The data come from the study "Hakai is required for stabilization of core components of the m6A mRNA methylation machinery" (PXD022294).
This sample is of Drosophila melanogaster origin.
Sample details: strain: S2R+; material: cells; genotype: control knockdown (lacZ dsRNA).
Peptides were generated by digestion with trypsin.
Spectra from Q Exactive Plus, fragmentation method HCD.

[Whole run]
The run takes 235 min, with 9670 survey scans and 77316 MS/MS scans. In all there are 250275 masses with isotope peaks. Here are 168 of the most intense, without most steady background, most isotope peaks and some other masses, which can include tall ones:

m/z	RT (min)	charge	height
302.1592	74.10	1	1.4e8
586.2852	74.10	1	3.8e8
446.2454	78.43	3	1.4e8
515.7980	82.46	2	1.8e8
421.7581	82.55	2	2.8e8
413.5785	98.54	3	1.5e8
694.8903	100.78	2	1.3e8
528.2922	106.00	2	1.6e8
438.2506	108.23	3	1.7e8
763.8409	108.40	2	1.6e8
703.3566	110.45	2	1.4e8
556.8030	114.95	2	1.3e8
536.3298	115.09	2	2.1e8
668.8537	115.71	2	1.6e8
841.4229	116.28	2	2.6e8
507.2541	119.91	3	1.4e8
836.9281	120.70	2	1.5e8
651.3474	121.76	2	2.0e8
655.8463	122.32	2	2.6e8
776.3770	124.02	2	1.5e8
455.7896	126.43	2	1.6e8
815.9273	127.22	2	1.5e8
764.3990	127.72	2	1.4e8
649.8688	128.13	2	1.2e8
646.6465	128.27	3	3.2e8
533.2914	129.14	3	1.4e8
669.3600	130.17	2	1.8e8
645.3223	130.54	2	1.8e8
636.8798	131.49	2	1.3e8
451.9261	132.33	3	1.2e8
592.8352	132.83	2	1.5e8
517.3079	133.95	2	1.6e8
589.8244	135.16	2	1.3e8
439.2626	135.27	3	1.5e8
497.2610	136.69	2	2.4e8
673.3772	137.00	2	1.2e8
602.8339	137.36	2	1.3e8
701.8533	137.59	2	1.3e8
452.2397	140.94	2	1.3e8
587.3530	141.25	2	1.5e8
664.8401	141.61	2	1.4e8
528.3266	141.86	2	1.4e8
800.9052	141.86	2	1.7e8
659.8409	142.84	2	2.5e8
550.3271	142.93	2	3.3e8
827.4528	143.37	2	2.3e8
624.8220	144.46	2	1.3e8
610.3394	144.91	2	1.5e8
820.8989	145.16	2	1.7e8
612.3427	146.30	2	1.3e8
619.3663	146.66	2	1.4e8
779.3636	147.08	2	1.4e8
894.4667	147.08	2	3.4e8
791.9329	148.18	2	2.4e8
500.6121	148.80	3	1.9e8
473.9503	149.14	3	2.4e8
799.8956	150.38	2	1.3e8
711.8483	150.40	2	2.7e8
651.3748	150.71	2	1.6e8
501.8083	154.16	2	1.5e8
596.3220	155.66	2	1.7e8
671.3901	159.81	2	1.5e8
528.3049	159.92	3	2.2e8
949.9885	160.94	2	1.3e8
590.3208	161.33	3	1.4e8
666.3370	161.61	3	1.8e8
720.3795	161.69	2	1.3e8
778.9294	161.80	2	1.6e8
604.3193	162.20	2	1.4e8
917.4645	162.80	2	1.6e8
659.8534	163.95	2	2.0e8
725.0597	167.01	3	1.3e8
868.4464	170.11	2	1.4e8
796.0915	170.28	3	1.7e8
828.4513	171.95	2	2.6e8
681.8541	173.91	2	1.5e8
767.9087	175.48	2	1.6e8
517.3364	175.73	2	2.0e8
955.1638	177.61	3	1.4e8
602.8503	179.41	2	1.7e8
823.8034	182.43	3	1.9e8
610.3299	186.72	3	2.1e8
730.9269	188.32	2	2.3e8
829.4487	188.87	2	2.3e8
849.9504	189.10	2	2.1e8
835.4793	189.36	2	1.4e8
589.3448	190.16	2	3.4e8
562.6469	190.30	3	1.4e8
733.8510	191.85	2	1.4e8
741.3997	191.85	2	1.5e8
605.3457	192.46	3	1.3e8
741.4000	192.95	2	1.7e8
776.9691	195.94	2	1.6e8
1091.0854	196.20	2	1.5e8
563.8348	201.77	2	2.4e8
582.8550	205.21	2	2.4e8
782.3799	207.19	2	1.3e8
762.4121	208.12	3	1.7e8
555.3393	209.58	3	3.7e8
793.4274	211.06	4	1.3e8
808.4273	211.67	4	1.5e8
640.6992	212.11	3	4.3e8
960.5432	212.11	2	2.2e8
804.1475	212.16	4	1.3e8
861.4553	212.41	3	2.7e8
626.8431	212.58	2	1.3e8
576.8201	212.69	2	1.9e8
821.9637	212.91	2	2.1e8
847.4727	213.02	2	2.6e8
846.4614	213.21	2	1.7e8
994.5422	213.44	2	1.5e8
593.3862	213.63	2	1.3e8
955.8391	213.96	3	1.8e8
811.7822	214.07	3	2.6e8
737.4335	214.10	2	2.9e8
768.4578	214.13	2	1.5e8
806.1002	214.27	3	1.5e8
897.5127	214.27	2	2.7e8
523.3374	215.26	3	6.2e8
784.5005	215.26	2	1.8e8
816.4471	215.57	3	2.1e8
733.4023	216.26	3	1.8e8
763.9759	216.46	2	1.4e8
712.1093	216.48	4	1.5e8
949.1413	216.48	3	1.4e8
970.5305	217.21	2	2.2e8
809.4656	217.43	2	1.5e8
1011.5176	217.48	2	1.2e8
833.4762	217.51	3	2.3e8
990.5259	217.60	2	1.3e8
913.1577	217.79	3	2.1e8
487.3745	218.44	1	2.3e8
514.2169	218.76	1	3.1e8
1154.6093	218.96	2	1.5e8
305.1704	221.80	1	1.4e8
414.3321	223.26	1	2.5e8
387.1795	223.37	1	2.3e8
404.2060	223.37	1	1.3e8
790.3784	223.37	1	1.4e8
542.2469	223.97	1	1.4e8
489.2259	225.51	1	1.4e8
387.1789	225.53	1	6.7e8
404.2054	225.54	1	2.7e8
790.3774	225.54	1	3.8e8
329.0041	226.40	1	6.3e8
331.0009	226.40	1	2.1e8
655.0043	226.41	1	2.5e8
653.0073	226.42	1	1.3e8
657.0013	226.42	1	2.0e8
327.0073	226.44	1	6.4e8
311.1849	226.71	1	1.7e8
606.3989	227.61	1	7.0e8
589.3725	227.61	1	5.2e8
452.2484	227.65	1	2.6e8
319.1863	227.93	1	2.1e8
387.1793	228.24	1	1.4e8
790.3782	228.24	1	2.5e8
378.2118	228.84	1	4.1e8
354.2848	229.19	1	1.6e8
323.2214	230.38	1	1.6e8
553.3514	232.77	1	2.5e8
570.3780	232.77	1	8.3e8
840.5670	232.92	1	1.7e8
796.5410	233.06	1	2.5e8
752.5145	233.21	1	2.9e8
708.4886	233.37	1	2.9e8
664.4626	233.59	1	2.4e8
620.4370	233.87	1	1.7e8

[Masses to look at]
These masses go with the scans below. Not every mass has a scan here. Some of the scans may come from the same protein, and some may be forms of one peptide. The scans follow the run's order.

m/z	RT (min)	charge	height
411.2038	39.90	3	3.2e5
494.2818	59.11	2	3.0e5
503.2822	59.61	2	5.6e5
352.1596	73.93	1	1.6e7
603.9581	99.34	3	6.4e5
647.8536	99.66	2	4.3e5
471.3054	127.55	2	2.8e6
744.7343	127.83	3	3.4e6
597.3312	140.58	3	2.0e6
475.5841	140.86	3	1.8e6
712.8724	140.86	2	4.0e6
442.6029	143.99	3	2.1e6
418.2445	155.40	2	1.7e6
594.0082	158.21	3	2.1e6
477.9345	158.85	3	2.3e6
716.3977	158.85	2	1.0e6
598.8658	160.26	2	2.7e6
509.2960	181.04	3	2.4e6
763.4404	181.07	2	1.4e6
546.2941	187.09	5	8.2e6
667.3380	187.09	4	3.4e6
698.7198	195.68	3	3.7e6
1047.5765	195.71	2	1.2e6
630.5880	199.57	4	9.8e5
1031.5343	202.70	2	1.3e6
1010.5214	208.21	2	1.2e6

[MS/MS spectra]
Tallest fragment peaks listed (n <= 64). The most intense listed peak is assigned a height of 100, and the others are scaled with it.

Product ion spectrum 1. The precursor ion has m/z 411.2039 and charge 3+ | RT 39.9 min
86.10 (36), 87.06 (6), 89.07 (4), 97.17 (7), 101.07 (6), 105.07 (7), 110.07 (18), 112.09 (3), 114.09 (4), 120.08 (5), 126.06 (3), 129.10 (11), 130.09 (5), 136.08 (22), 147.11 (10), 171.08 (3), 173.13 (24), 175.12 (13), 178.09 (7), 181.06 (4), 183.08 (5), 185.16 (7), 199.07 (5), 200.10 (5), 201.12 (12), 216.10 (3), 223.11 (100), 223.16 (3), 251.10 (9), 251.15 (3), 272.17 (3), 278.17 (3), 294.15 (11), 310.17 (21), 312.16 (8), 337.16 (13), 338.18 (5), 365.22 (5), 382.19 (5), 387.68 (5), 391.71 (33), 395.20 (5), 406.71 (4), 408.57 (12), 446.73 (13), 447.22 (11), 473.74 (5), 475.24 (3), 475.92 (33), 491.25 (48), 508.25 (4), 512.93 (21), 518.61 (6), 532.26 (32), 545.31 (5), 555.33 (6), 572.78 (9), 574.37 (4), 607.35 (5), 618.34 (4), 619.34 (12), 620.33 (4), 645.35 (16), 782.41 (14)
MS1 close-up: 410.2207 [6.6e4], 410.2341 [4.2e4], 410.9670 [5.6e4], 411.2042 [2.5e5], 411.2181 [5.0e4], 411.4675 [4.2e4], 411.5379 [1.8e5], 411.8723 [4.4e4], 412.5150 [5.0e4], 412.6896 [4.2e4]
Peptide candidates:
1. SYAQHIGHYR, probability 0.99
From: Zizimin, isoform K (Ziz, M9PCG3)
Assignments:
- y1, 175.12
- y2, 338.18
- y3, 475.24
- y4, 532.26
- y5, 645.35
- y6, 782.41
- y6^2, 391.71
- y8^2, 491.25
- y9^2, 572.78
- y9^3, 382.19
- b2, 251.10
- y7-NH3^2, 447.22
- a2, 223.11
- a3, 294.15
- int. AQ, 200.10
- int. HI-CO, 223.16
- int. HI, 251.15
- int. AQH, 337.16
- Imm-L/I, 86.10
- Imm-Q, 101.07
- Imm-H, 110.07
- Imm-R-NH3, 112.09
- Imm-Y, 136.08

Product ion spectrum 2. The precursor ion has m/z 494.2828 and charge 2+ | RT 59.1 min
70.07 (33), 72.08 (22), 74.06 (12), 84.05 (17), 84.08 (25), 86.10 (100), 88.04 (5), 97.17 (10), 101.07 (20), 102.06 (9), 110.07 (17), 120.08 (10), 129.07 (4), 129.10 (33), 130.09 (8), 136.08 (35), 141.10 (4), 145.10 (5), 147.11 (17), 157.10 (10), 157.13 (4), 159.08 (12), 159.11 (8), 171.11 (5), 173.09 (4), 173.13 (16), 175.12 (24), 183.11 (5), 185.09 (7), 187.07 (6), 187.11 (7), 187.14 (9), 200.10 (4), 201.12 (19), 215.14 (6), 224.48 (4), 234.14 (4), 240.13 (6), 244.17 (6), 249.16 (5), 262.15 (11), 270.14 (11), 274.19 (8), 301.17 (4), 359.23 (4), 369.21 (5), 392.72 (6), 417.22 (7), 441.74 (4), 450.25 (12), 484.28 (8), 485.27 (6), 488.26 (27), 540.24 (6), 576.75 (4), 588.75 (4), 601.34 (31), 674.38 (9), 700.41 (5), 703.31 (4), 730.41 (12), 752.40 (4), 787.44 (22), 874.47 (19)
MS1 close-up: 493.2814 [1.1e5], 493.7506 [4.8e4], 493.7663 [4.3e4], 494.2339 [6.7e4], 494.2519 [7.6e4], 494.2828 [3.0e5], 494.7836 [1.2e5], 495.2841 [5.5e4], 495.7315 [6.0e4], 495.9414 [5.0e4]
Peptide candidates:
1. ISSVLAQNR, probability 0.99
From: Zizimin, isoform K (Ziz, M9PCG3)
Assignments:
- y1, 175.12
- y3, 417.22
- y4, 488.26
- y5, 601.34
- y5^2, 301.17
- y6, 700.41
- y7, 787.44
- y8, 874.47
- b2, 201.12
- b2-H2O, 183.11
- b3-H2O, 270.14
- b4-H2O, 369.21
- a2, 173.13
- parent-H2O^2, 485.27
- int. SV-CO, 159.11
- int. SV, 187.11
- int. AQ, 200.10
- Imm-V, 72.08
- Imm-Q-NH3, 84.05
- Imm-L/I, 86.10
- Imm-Q, 101.07

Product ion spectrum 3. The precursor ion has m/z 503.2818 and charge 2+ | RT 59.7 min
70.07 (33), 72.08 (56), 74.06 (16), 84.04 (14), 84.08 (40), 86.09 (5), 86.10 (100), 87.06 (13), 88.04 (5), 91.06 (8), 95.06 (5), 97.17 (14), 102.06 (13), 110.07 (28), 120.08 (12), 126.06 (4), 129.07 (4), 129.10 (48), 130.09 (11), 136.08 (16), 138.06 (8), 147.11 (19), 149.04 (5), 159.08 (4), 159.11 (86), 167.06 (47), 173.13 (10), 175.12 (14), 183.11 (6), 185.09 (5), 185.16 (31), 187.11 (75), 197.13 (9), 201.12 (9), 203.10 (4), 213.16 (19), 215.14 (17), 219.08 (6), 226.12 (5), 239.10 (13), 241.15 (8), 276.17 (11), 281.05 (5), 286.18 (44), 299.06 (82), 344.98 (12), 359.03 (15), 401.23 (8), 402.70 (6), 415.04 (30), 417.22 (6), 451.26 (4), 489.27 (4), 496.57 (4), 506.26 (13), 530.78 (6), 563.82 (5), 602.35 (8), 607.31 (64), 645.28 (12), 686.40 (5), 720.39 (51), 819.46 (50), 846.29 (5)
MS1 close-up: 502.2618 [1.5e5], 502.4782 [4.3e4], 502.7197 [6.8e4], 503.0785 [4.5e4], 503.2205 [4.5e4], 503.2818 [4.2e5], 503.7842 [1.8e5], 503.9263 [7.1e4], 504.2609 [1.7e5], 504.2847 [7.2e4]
Peptide candidates:
1. SVVITTETR, probability 0.99
From: Zizimin, isoform K (Ziz, M9PCG3)
Assignments:
- y1, 175.12
- y2, 276.17
- y4, 506.26
- y5, 607.31
- y6, 720.39
- y7, 819.46
- b2, 187.11
- b3, 286.18
- y7-H2O^2, 401.23
- a2, 159.11
- int. TT-H2O, 185.09
- int. VI-CO, 185.16
- int. IT-H2O, 197.13
- int. TT, 203.10
- int. VI, 213.16
- int. IT, 215.14
- Imm-V, 72.08
- Imm-T, 74.06
- Imm-E-H2O, 84.04
- Imm-L/I, 86.10
- Imm-E, 102.06

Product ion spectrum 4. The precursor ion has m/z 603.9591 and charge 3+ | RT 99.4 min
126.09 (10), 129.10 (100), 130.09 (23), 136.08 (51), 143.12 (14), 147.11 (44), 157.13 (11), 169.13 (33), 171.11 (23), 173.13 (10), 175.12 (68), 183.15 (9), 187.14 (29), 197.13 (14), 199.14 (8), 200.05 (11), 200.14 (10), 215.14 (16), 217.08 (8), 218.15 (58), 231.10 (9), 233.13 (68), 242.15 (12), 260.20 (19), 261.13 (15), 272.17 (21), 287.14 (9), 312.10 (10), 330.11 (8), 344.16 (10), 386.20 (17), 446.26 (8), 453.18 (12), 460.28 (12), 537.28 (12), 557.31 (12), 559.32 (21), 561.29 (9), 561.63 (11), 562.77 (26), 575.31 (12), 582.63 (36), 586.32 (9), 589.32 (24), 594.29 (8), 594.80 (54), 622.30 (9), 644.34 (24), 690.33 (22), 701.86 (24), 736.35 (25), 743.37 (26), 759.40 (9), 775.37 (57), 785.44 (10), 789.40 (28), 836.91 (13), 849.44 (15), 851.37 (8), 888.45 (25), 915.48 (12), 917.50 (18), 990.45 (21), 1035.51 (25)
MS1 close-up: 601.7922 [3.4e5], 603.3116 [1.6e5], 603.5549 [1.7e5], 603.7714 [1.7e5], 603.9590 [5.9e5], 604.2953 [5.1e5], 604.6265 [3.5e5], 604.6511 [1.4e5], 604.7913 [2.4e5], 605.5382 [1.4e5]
Peptide candidates:
1. M(+15.99)IM(+15.99)DSSPVKVDELDAK, probability 0.99
From: Zizimin, isoform K (Ziz, M9PCG3)
Assignments:
- y1, 147.11
- y2, 218.15
- y4, 446.26
- y5, 575.31
- y6, 690.33
- y7, 789.40
- y8, 917.50
- y10^2, 557.31
- y12^2, 644.34
- y13^2, 701.86
- y14^2, 775.37
- b2, 261.13
- y1-H2O, 129.10
- y1-NH3, 130.09
- y2-H2O, 200.14
- y14-CH4SO^2, 743.37
- b2-CH4SO, 197.13
- b3-CH4SO, 344.16
- a2, 233.13
- parent-CH4SO^3, 582.63

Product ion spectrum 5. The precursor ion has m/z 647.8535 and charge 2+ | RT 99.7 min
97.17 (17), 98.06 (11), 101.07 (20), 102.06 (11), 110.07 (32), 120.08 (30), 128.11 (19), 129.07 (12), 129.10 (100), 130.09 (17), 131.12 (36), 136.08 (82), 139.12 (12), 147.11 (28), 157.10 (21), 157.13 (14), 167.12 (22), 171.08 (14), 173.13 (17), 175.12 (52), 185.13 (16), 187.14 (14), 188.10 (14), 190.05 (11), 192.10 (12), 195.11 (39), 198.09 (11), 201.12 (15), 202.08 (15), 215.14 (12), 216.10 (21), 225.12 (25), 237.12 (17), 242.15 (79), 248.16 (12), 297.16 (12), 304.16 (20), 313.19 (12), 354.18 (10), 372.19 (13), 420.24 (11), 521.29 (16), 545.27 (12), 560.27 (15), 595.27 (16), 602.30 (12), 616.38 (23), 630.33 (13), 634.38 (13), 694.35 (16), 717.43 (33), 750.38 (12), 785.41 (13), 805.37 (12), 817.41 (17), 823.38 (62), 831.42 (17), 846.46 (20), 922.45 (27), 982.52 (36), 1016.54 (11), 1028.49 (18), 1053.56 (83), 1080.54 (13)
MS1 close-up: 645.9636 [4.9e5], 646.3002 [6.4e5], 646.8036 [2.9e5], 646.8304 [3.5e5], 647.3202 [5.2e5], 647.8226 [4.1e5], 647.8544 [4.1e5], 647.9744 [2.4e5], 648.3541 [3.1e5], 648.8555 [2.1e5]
Peptide candidates: unknown

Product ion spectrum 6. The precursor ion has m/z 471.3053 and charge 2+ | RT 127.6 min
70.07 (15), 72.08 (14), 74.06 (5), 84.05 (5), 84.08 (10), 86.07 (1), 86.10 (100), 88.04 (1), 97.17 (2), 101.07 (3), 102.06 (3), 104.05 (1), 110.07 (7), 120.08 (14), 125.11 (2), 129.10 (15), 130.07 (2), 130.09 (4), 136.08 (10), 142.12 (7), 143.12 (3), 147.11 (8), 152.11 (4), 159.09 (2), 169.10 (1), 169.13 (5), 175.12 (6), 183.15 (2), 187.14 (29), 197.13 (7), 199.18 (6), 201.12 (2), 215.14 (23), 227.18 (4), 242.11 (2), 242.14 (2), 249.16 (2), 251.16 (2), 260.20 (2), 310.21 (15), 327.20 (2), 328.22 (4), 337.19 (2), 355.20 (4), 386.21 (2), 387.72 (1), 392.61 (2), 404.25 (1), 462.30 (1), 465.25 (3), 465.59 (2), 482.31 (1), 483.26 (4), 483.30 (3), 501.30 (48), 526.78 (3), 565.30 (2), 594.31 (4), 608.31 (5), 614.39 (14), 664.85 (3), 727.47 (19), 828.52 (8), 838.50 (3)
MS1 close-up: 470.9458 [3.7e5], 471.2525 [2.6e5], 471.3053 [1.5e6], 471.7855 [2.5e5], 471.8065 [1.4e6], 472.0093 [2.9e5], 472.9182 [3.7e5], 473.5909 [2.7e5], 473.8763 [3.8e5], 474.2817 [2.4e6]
Peptide candidates:
1. LTIIPGSLK, probability 0.99
From: Zizimin, isoform K (Ziz, M9PCG3)
Assignments:
- y1, 147.11
- y2, 260.20
- y4, 404.25
- y5, 501.30
- y5^2, 251.16
- y6, 614.39
- y7, 727.47
- y8, 828.52
- b2, 215.14
- b3, 328.22
- y1-H2O, 129.10
- y1-NH3, 130.09
- y5-H2O, 483.30
- b2-H2O, 197.13
- b3-H2O, 310.21
- a2, 187.14
- parent-H2O^2, 462.30
- int. II-CO, 199.18
- int. SL, 201.12
- int. II, 227.18
- int. PGS, 242.11
- int. IPGS, 355.20
- Imm-P, 70.07
- Imm-T, 74.06
- Imm-K-NH3, 84.08
- Imm-L/I, 86.10

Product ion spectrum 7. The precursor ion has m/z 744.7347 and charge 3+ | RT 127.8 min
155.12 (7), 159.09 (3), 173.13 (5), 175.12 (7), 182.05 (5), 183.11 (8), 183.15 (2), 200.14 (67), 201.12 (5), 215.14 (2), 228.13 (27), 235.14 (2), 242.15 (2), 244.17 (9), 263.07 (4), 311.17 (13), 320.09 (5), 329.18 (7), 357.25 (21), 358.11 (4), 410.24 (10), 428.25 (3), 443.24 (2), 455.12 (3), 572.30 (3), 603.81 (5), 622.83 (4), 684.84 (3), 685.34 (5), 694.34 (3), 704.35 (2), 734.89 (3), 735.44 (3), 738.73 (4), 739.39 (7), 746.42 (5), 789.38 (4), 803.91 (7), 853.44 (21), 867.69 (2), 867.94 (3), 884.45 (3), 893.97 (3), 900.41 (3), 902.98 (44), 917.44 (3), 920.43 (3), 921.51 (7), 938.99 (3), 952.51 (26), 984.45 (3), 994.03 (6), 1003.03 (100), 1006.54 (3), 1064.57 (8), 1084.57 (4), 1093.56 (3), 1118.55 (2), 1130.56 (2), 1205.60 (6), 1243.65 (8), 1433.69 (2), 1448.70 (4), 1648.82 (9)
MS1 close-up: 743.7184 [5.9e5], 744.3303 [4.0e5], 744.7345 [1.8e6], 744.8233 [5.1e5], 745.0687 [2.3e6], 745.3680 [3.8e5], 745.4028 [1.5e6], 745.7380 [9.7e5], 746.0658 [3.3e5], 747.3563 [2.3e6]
Peptide candidates:
1. NITVVVELRDGDGEYSKPLK, probability 0.99
From: Zizimin, isoform K (Ziz, M9PCG3)
Assignments:
- y3, 357.25
- y6, 735.44
- y8, 921.51
- y10, 1093.56
- y13^2, 739.39
- y14^2, 803.91
- y15^2, 853.44
- y16^2, 902.98
- y17^2, 952.51
- y18^2, 1003.03
- b2, 228.13
- b3, 329.18
- b4, 428.25
- y16-H2O^2, 893.97
- y18-H2O^2, 994.03
- b3-H2O, 311.17
- b4-H2O, 410.24
- a2, 200.14
- parent-H2O^3, 738.73
- int. TV-CO, 173.13
- int. TV-H2O, 183.11
- int. TV, 201.12
- int. IT, 215.14

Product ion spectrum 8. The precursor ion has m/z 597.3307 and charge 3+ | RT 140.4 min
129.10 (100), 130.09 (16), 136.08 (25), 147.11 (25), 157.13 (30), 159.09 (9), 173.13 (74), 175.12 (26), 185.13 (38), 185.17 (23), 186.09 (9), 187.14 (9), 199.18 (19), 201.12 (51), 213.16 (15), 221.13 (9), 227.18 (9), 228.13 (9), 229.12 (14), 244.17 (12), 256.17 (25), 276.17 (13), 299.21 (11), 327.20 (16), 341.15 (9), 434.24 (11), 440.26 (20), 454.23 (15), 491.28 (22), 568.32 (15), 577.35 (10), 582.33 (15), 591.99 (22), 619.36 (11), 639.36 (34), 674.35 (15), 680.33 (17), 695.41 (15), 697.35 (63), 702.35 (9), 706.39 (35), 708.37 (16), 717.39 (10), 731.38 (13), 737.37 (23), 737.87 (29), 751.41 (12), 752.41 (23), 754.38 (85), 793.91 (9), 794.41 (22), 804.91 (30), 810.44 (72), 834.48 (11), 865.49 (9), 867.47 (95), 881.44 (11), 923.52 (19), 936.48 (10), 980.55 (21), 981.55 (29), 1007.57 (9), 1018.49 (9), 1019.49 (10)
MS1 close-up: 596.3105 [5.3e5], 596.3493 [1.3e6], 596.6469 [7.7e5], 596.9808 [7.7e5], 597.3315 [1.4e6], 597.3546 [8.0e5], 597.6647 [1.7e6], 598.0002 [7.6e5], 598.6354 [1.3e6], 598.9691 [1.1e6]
Peptide candidates:
1. DLKPENILLDAQGHVK, probability 0.99
From: Ribosomal protein S6 kinase (S6k, P91656)
Assignments:
- y1, 147.11
- y4, 440.26
- y5, 568.32
- y6, 639.36
- y7, 754.38
- y8, 867.47
- y8^2, 434.24
- y9, 980.55
- y13^2, 717.39
- b2, 229.12
- b6, 697.35
- b7, 810.44
- b8, 923.52
- y1-H2O, 129.10
- y1-NH3, 130.09
- b6-NH3, 680.33
- a2, 201.12
- int. PEN, 341.15
- int. PENI, 454.23

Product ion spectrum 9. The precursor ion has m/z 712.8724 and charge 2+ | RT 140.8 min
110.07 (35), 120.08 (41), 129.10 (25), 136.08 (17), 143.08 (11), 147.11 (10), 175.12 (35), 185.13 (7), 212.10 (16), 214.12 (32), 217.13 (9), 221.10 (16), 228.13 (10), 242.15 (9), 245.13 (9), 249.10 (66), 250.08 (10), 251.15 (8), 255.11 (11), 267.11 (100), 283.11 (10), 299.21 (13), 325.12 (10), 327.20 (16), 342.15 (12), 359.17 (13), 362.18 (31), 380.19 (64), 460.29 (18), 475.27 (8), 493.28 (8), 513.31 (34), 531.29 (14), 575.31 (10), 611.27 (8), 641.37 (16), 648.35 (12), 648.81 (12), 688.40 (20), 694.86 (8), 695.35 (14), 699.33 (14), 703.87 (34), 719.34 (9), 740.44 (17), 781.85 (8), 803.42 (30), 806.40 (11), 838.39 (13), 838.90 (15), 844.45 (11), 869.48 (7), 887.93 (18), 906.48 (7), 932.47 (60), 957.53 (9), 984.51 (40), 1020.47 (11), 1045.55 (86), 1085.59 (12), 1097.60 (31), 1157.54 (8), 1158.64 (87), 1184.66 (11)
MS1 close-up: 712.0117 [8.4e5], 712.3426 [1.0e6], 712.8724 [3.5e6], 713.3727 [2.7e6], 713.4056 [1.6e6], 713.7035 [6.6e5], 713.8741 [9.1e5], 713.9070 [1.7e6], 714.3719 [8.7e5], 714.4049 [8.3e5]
Peptide candidates:
1. EHLLEDIDTLAR, probability 0.99
From: Zizimin, isoform K (Ziz, M9PCG3)
Assignments:
- y1, 175.12
- y4, 460.29
- y5, 575.31
- y6, 688.40
- y7, 803.42
- y8, 932.47
- y9, 1045.55
- y10, 1158.64
- y11^2, 648.35
- b2, 267.11
- b3, 380.19
- b4, 493.28
- b2-H2O, 249.10
- b3-H2O, 362.18
- b4-H2O, 475.27
- b6-H2O, 719.34
- parent-H2O^2, 703.87
- int. LA, 185.13
- int. HL, 251.15
- Imm-H, 110.07

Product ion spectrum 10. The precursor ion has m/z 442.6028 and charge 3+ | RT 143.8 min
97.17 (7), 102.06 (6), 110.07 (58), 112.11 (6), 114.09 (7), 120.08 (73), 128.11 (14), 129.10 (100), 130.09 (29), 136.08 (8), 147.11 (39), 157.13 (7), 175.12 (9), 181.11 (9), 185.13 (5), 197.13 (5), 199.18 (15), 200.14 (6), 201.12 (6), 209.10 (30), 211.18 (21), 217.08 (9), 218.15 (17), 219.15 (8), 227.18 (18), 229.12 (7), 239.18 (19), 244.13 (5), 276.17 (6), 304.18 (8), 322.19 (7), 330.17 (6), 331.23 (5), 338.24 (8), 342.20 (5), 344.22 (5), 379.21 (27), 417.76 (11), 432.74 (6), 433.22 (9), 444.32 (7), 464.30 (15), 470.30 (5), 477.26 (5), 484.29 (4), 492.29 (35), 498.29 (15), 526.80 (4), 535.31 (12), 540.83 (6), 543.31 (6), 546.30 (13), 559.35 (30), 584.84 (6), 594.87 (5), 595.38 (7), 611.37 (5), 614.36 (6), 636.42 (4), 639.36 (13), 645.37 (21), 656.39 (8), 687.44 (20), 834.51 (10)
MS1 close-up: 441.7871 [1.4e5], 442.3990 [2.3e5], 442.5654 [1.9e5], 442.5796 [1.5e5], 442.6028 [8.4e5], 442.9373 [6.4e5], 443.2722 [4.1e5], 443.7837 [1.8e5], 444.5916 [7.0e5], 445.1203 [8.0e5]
Peptide candidates:
1. HALGIFKDLLAK, probability 0.99
From: Zizimin, isoform K (Ziz, M9PCG3)
Assignments:
- y1, 147.11
- y2, 218.15
- y3, 331.23
- y4, 444.32
- y5, 559.35
- y6, 687.44
- y6^2, 344.22
- y7, 834.51
- y7^2, 417.76
- y11^2, 594.87
- b2, 209.10
- b3, 322.19
- b4, 379.21
- b5, 492.29
- b6, 639.36
- b9^2, 498.29
- y1-H2O, 129.10
- y1-NH3, 130.09
- y2-H2O, 200.14
- y2-NH3, 201.12
- b3-H2O, 304.18
- b8-H2O^2, 432.74
- a2, 181.11
- a5, 464.30
- a6, 611.37
- int. AL-CO, 157.13
- int. AL, 185.13
- int. LL-CO, 199.18
- int. LL, 227.18
- int. DL, 229.12
- int. KD, 244.13
- int. FK, 276.17
- int. DLL, 342.20
- int. KDLL, 470.30
- Imm-H, 110.07
- Imm-F, 120.08
- y11^2 13C, 595.38

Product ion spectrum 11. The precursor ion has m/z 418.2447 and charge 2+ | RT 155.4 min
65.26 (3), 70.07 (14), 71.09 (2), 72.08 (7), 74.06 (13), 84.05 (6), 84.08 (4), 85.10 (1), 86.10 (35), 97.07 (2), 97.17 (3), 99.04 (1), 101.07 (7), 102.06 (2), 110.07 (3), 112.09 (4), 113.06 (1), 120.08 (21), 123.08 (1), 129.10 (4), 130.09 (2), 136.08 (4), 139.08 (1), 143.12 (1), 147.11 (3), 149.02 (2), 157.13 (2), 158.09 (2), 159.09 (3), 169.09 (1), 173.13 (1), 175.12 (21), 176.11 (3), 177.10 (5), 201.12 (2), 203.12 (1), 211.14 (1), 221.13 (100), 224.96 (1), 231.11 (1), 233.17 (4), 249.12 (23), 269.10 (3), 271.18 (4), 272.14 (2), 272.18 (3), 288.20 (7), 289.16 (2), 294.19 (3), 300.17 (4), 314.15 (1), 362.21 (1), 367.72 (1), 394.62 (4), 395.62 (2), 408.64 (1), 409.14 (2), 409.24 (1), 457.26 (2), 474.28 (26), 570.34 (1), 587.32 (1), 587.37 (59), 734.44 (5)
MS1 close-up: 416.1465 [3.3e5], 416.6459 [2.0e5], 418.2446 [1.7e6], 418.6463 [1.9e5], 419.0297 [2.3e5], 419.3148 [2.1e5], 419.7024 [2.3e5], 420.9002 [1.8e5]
Peptide candidates: none found

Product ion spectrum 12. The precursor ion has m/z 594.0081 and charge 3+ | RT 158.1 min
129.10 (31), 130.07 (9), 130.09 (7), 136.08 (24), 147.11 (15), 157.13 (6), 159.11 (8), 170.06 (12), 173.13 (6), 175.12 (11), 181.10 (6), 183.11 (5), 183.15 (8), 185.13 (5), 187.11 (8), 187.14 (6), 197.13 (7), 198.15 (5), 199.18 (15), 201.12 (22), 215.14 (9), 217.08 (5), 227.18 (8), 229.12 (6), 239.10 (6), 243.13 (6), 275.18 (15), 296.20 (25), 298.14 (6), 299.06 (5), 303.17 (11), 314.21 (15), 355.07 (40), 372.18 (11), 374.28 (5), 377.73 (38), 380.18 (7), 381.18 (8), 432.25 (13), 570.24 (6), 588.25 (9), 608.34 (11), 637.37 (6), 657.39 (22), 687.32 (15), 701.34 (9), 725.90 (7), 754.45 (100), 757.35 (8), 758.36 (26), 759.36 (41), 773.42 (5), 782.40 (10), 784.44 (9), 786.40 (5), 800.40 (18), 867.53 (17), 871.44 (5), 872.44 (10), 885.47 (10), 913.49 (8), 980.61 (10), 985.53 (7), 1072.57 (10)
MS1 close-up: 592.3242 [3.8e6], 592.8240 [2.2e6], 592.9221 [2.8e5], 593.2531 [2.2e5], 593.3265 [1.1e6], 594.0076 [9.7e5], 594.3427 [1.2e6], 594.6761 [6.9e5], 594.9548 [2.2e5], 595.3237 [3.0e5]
Peptide candidates:
1. VSELEEIILPPADVKK, probability 0.99
From: Zizimin, isoform K (Ziz, M9PCG3)
Assignments:
- y1, 147.11
- y3, 374.28
- y6, 657.39
- y7, 754.45
- y7^2, 377.73
- y8, 867.53
- y9, 980.61
- b2, 187.11
- b6, 687.32
- b7, 800.40
- b8, 913.49
- y1-H2O, 129.10
- y1-NH3, 130.09
- b3-H2O, 298.14
- b7-H2O, 782.40
- a2, 159.11
- int. ELE, 372.18
- int. PPAD, 381.18
- int. PPADVK, 608.34

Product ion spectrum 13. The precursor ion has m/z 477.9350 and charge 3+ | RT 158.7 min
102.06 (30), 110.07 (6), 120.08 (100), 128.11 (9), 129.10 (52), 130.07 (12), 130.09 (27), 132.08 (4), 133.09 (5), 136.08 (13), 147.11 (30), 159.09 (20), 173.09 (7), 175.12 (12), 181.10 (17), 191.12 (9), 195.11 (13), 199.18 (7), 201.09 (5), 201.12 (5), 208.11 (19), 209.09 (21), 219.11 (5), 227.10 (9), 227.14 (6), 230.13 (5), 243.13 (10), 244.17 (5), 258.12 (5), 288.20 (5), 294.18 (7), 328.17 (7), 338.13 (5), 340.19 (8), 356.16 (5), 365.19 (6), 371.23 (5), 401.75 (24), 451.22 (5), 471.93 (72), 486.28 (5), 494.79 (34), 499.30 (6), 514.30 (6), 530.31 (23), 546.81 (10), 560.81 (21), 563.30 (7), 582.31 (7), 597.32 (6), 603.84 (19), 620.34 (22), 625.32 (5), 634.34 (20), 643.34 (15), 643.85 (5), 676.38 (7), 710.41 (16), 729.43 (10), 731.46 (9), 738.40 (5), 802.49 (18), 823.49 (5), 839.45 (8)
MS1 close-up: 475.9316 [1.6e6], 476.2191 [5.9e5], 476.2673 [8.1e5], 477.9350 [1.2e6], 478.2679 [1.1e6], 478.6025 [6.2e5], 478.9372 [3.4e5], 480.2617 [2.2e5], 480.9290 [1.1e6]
Peptide candidates:
1. QPFAWAARPLFK, probability 0.99
From: Zizimin, isoform K (Ziz, M9PCG3)
Assignments:
- y1, 147.11
- y2, 294.18
- y6, 731.46
- y7, 802.49
- y7^2, 401.75
- y8^2, 494.79
- y9^2, 530.31
- y10^2, 603.84
- y1-H2O, 129.10
- y1-NH3, 130.09
- y8-NH3^2, 486.28
- b2-H2O, 208.11
- b2-NH3, 209.09
- b3-NH3, 356.16
- b10-H2O^2, 560.81
- b11-H2O^2, 634.34
- parent-H2O^3, 471.93
- int. FA-CO, 191.12
- int. FA, 219.11
- int. AW-CO, 230.13
- int. AW, 258.12
- Imm-F, 120.08
- Imm-W, 159.09

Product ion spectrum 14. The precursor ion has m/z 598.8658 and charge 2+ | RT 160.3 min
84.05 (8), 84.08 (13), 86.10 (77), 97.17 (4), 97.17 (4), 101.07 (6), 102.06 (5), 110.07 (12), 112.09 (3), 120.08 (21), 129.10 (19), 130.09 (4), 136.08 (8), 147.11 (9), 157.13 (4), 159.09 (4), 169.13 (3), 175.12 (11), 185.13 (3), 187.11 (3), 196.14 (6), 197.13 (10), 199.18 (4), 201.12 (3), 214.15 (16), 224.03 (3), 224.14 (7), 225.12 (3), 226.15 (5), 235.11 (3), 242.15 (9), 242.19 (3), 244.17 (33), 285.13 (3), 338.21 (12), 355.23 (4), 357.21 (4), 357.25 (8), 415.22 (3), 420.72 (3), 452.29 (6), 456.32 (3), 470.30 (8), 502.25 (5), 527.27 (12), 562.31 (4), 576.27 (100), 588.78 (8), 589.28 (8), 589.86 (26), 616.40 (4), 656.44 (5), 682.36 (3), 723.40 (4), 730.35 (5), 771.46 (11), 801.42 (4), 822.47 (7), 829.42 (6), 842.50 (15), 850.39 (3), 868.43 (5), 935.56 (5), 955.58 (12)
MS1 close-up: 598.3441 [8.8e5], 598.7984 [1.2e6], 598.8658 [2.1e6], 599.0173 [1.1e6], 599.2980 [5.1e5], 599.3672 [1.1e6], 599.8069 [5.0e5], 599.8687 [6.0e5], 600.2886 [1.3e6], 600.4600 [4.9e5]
Peptide candidates:
1. QLLADSLVLPK, probability 0.99
From: Zizimin, isoform K (Ziz, M9PCG3)
Assignments:
- y1, 147.11
- y2, 244.17
- y3, 357.25
- y4, 456.32
- y6, 656.44
- y7, 771.46
- y8, 842.50
- y9, 955.58
- b2, 242.15
- b3, 355.23
- y1-H2O, 129.10
- y1-NH3, 130.09
- y2-H2O, 226.15
- b2-H2O, 224.14
- b2-NH3, 225.12
- b3-NH3, 338.21
- b7-H2O, 723.40
- b8-H2O, 822.47
- b9-H2O, 935.56
- a1, 101.07
- a2, 214.15
- parent-H2O^2, 589.86
- int. LA-CO, 157.13
- int. LA, 185.13
- int. SL, 201.12
- int. DSLV, 415.22
- Imm-Q-NH3, 84.05
- Imm-K-NH3, 84.08
- Imm-L/I, 86.10

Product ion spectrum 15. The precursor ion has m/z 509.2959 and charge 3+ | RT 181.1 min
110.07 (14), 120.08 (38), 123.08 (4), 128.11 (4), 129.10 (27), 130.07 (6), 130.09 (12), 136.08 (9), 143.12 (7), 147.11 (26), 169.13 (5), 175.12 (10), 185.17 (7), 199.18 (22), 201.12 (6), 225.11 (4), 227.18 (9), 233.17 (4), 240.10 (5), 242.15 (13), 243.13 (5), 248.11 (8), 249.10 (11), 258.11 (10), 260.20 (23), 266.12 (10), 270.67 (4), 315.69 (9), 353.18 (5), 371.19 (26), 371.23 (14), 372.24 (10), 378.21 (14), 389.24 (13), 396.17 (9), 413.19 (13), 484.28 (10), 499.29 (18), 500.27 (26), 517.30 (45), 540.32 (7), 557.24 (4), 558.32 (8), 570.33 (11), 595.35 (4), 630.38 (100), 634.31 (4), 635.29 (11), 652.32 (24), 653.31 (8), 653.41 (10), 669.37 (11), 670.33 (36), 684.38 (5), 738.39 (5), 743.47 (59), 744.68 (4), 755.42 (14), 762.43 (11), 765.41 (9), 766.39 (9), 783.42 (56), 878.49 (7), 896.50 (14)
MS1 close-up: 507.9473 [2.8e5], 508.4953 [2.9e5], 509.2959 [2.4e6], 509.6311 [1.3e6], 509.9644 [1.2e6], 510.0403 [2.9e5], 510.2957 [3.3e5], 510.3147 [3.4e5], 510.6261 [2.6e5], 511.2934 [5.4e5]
Peptide candidates:
1. QHFLSGLLLQELK, probability 0.99
From: Zizimin, isoform K (Ziz, M9PCG3)
Assignments:
- y1, 147.11
- y2, 260.20
- y3, 389.24
- y4, 517.30
- y5, 630.38
- y5^2, 315.69
- y6, 743.47
- y6^2, 372.24
- b2, 266.12
- b3, 413.19
- b6, 670.33
- b7, 783.42
- b8, 896.50
- y1-H2O, 129.10
- y1-NH3, 130.09
- y3-H2O, 371.23
- y4-H2O, 499.29
- y4-NH3, 500.27
- b2-H2O, 248.11
- b2-NH3, 249.10
- b3-NH3, 396.17
- b6-H2O, 652.32
- b6-NH3, 653.31
- b7-H2O, 765.41
- b7-NH3, 766.39
- b8-H2O, 878.49
- a7, 755.42
- int. LL-CO, 199.18
- int. LS, 201.12
- int. LL, 227.18
- int. QE-H2O, 240.10
- int. LQ, 242.15
- int. EL, 243.13
- int. QE, 258.11
- int. LQE-H2O, 353.18
- int. LQE, 371.19
- int. LLQE, 484.28
- Imm-H, 110.07
- Imm-F, 120.08

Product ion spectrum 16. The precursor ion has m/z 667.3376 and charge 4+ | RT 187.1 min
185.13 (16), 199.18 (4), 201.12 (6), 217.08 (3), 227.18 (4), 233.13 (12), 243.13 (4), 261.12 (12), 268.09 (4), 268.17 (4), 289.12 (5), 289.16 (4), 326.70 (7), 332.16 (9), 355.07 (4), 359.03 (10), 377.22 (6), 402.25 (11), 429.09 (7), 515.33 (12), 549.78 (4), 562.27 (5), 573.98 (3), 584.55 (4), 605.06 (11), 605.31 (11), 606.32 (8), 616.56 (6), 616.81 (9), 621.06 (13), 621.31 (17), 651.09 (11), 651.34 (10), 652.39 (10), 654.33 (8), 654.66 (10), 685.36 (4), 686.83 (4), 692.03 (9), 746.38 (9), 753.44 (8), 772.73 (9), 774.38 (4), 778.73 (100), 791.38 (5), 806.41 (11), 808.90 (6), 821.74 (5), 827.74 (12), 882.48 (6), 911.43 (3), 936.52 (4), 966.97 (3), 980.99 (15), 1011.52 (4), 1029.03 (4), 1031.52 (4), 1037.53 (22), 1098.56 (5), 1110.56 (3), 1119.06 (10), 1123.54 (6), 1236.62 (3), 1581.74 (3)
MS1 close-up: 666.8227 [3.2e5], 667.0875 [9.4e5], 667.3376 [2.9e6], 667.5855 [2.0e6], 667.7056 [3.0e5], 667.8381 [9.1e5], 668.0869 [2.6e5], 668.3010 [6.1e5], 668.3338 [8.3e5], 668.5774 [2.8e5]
Peptide candidates:
1. ALM(+15.99)PYITTRFEDLSEETHLLNR with an M+1 precursor, probability 0.99
From: Zizimin, isoform K (Ziz, M9PCG3)
Assignments:
- y2, 289.16
- y3, 402.25
- y4, 515.33
- y5, 652.39
- y5^2, 326.70
- y6, 753.44
- y6^2, 377.22
- y7, 882.48
- y8, 1011.52
- y9, 1098.56
- y9^2, 549.78
- y10^2, 606.32
- y16^2, 980.99
- y16^3, 654.33
- y17^2, 1037.53
- y17^3, 692.03
- y18^2, 1119.06
- y18^3, 746.38
- y19^3, 778.73
- y20^3, 827.74
- y20^4, 621.06
- b2, 185.13
- b3, 332.16
- b7, 806.41
- y17-NH3^2, 1029.03
- y18-NH3^2, 1110.56
- b3-CH4SO, 268.17
- b19-H2O^2, 1123.54
- parent-CH4SO^4, 651.09
- int. LL-CO, 199.18
- int. LS, 201.12
- int. SE, 217.08
- int. LL, 227.18
- int. PY-CO, 233.13
- int. PY, 261.12
- y20^4 13C, 621.31
- parent-CH4SO^4 13C, 651.34
- y16^3 13C, 654.66

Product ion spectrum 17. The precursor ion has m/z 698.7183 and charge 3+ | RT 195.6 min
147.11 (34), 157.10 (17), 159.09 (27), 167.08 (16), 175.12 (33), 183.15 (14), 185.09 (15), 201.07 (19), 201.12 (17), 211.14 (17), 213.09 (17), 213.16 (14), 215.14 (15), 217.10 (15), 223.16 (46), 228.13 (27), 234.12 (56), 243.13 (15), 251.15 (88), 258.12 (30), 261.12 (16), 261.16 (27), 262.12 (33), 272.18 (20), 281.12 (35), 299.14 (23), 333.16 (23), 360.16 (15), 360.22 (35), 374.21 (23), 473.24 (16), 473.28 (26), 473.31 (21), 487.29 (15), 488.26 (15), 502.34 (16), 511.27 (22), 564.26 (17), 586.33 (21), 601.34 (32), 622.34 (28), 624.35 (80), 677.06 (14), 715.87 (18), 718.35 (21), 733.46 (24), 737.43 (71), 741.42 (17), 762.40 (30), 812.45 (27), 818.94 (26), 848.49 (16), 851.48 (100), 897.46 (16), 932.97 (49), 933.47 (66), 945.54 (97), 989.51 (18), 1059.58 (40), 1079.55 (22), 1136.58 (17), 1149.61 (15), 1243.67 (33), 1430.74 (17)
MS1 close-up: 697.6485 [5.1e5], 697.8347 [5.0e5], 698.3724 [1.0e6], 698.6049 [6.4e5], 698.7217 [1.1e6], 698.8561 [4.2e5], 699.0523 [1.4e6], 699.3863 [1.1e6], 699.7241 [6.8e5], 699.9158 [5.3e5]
Peptide candidates:
1. HLPYLLNPSNPDFLIVNK, probability 0.99
From: Zizimin, isoform K (Ziz, M9PCG3)
Assignments:
- y1, 147.11
- y2, 261.16
- y3, 360.22
- y4, 473.31
- y6, 733.46
- y7, 848.49
- y8, 945.54
- y8^2, 473.28
- y9, 1059.58
- y11, 1243.67
- y11^2, 622.34
- b2, 251.15
- b4, 511.27
- b5, 624.35
- b6, 737.43
- b7, 851.48
- b10, 1149.61
- a2, 223.16
- int. PS-CO, 157.10
- int. PS-H2O, 167.08
- int. LP-CO, 183.15
- int. PS, 185.09
- int. LP, 211.14
- int. PD, 213.09
- int. IV, 213.16
- int. LN, 228.13
- int. PY, 261.12
- int. NPS-H2O, 281.12
- int. NPS, 299.14
- int. PDF, 360.16
- int. LPY, 374.21
- int. PDFL, 473.24
- int. LPYL, 487.29
- int. PDFLI, 586.33
- int. PYLLN, 601.34

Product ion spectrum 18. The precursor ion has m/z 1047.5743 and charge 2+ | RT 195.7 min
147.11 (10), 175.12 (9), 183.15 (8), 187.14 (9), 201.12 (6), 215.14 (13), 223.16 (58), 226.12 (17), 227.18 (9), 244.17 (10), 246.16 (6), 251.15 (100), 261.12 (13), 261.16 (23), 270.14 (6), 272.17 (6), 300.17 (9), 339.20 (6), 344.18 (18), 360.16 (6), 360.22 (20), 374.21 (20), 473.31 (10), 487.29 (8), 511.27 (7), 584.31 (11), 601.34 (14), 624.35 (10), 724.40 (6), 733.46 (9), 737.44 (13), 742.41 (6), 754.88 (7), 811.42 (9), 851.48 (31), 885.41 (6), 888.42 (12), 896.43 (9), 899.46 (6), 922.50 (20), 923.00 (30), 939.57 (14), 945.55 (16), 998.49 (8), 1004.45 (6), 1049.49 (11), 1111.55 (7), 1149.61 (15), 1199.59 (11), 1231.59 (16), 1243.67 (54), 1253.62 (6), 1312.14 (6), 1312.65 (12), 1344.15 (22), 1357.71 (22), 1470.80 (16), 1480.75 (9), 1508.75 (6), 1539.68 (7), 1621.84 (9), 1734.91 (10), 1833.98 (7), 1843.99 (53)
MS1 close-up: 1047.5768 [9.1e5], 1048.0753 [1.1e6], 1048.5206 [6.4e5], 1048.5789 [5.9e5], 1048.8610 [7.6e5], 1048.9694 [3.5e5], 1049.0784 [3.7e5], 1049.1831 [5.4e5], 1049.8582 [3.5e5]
The same neutral mass as scan 17, at another charge and at about the same time. Shared peaks include that scan's b10, y1, y2, y3, y4, y6, y8 and y11.
Peptide candidates:
1. HLPYLLNPSNPDFLIVNK, probability 0.99
From: Zizimin, isoform K (Ziz, M9PCG3)
Assignments:
- y1, 147.11
- y2, 261.16
- y3, 360.22
- y4, 473.31
- y6, 733.46
- y8, 945.55
- y11, 1243.67
- y12, 1357.71
- y13, 1470.80
- y16, 1843.99
- y16^2, 922.50
- b2, 251.15
- b4, 511.27
- b5, 624.35
- b6, 737.44
- b7, 851.48
- b10, 1149.61
- b13, 1508.75
- b13^2, 754.88
- b14, 1621.84
- b14^2, 811.42
- b16, 1833.98
- a2, 223.16
- int. LL, 227.18
- int. PY, 261.12
- int. PDF, 360.16
- int. LPY, 374.21
- int. LPYL, 487.29
- int. PYLLN, 601.34
- y16^2 13C, 923.00

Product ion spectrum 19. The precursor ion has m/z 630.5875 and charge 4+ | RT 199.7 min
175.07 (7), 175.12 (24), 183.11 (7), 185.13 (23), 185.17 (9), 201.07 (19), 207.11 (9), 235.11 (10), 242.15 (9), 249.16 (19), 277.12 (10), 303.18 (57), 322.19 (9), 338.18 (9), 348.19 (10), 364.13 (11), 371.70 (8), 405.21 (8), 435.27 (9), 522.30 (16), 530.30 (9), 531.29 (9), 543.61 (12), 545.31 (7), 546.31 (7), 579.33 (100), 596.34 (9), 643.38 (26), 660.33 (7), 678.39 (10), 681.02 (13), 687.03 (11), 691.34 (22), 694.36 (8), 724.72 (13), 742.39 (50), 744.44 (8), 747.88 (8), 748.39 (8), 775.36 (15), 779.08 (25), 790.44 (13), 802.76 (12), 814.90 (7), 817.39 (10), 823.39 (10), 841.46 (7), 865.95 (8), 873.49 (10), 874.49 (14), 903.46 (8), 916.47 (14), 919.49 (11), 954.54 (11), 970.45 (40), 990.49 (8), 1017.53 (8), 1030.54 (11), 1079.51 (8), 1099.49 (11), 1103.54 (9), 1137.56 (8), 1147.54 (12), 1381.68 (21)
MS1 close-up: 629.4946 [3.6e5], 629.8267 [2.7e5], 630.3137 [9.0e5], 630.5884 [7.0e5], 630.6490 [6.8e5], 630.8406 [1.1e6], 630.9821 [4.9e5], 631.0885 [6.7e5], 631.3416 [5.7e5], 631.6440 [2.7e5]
Peptide candidates:
1. LAYIQVTHVIPFFSKDELDQR, probability 0.99
From: Zizimin, isoform K (Ziz, M9PCG3)
Assignments:
- y1, 175.12
- y2, 303.18
- y4, 531.29
- y5, 660.33
- y6, 775.36
- y7, 903.46
- y8, 990.49
- y9, 1137.56
- y11, 1381.68
- y11^2, 691.34
- y12^2, 747.88
- y14^2, 865.95
- y15^2, 916.47
- y17^3, 687.03
- y18^3, 724.72
- y19^3, 779.08
- y20^3, 802.76
- b2, 185.13
- b3, 348.19
- int. VTH, 338.18
- int. YIQ, 405.21
- y12^2 13C, 748.39
Probably mixed in: SSNKLLFEC(+125.05)YGSLFR (3+, m/z 630.32): b2 175.07, y2 322.19, y3 435.27, y4 522.30, b5 530.30, y5 579.33, b6 643.38, y6 742.39, b7 790.44, b8 919.49, y7 970.45, y8 1099.49, b9 1147.54

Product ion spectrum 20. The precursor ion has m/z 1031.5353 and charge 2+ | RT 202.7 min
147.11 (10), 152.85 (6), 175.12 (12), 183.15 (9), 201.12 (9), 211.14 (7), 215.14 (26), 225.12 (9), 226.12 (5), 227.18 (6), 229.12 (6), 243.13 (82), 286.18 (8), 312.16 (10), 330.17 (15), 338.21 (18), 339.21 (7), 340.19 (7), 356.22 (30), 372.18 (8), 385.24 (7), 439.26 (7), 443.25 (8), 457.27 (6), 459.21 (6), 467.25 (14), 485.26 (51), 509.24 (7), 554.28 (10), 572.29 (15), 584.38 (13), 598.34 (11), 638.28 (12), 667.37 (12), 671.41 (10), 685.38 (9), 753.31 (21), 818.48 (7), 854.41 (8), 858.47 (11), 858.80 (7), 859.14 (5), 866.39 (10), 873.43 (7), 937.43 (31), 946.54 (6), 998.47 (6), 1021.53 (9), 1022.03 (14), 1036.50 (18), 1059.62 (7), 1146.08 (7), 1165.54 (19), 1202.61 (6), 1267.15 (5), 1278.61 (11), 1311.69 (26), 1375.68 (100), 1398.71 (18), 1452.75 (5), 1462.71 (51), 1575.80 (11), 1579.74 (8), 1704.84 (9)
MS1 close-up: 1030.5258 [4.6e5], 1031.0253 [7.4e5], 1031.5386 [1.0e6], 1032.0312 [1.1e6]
Peptide candidates:
1. EIIELSPIEVAIDEM(+15.99)QSK with an M+2 precursor, probability 0.99
From: Zizimin, isoform K (Ziz, M9PCG3)
Assignments:
- y1, 147.11
- y4, 509.24
- y5, 638.28
- y6, 753.31
- y7, 866.39
- y8, 937.43
- y9, 1036.50
- y10, 1165.54
- y11, 1278.61
- y12, 1375.68
- y13, 1462.71
- y14, 1575.80
- y15, 1704.84
- b2, 243.13
- b3, 356.22
- b4, 485.26
- b5, 598.34
- b6, 685.38
- y8-CH4SO, 873.43
- y13-CH4SO, 1398.71
- b2-H2O, 225.12
- b3-H2O, 338.21
- b4-H2O, 467.25
- b6-H2O, 667.37
- a2, 215.14
- a4, 457.27
- parent-H2O^2, 1021.53
- int. PI-CO, 183.15
- int. LS, 201.12
- int. PI, 211.14
- int. II, 227.18
- int. EV, 229.12
- int. ELS-H2O, 312.16
- int. ELS, 330.17
- int. PIE, 340.19
- int. PIEV, 439.26
- int. IELS, 443.25
- parent-H2O^2 13C, 1022.03

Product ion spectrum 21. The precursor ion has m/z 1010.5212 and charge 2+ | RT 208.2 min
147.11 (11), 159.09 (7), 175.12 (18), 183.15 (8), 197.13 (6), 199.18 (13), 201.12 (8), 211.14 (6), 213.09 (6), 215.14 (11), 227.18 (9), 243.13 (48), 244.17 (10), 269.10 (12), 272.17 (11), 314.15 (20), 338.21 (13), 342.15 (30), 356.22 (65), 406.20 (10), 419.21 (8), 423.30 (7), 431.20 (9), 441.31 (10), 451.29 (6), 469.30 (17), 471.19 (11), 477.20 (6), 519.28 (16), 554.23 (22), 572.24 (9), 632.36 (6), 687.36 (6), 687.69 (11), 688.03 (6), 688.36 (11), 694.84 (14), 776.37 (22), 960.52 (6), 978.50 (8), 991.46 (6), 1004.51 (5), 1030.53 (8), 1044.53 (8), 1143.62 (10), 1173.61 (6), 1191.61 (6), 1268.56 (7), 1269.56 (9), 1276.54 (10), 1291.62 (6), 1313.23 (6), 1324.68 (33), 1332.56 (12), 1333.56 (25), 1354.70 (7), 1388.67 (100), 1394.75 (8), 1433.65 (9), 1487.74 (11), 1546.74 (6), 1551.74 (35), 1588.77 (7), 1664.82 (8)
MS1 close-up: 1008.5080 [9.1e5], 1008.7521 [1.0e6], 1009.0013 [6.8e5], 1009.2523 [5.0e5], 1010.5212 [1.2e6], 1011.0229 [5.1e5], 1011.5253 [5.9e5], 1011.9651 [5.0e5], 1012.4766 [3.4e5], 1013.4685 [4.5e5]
Peptide candidates:
1. ELLIYPTDDVSEIIM(+15.99)PR, probability 0.99
From: Zizimin, isoform K (Ziz, M9PCG3)
Assignments:
- y1, 175.12
- y2, 272.17
- y3, 419.21
- y8, 960.52
- y11, 1291.62
- y12, 1388.67
- y12^2, 694.84
- y13, 1551.74
- y13^2, 776.37
- y14, 1664.82
- b2, 243.13
- b3, 356.22
- b4, 469.30
- b5, 632.36
- y12-CH4SO, 1324.68
- y13-CH4SO, 1487.74
- b3-H2O, 338.21
- b4-H2O, 451.29
- a2, 215.14
- a4, 441.31
- int. LL-CO, 199.18
- int. LL, 227.18
- int. YPTD, 477.20

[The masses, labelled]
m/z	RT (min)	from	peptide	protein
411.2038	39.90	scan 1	SYAQHIGHYR	Ziz
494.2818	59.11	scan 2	ISSVLAQNR	Ziz
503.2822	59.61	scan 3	SVVITTETR	Ziz
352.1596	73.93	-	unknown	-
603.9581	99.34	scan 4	M(+15.99)IM(+15.99)DSSPVKVDELDAK	Ziz
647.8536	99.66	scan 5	unknown	-
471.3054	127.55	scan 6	LTIIPGSLK	Ziz
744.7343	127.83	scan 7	NITVVVELRDGDGEYSKPLK	Ziz
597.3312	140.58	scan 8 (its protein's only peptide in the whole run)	DLKPENILLDAQGHVK	S6k (rests on one peptide)
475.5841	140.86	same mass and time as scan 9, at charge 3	EHLLEDIDTLAR	Ziz
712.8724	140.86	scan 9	EHLLEDIDTLAR	Ziz
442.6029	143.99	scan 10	HALGIFKDLLAK	Ziz
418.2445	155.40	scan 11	unknown	-
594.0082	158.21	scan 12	VSELEEIILPPADVKK	Ziz
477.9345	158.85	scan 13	QPFAWAARPLFK	Ziz
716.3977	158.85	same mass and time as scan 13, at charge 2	QPFAWAARPLFK	Ziz
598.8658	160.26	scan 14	QLLADSLVLPK	Ziz
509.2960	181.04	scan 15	QHFLSGLLLQELK	Ziz
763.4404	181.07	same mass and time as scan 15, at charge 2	QHFLSGLLLQELK	Ziz
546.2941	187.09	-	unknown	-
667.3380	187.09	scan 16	ALM(+15.99)PYITTRFEDLSEETHLLNR with an M+1 precursor	Ziz
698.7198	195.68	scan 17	HLPYLLNPSNPDFLIVNK	Ziz
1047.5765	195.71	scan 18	HLPYLLNPSNPDFLIVNK	Ziz
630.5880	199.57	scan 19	LAYIQVTHVIPFFSKDELDQR	Ziz
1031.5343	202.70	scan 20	EIIELSPIEVAIDEM(+15.99)QSK with an M+2 precursor	Ziz
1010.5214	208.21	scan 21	ELLIYPTDDVSEIIM(+15.99)PR	Ziz

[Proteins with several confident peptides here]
- Scans 1, 2, 3, 4, 6, 7, 9, 10, 12, 13, 14, 15, 16, 17, 18, 19, 20 and 21: 17 peptides of Zizimin, isoform K (Ziz, M9PCG3). These scans cover residues 61-77, 388-396, 663-684, 732-740, 817-836, 1099-1116, 1164-1185, 1270-1282, 1294-1305, 1538-1546, 1585-1596, 1627-1637, 2019-2055 and 2113-2146 of its 2298 residues.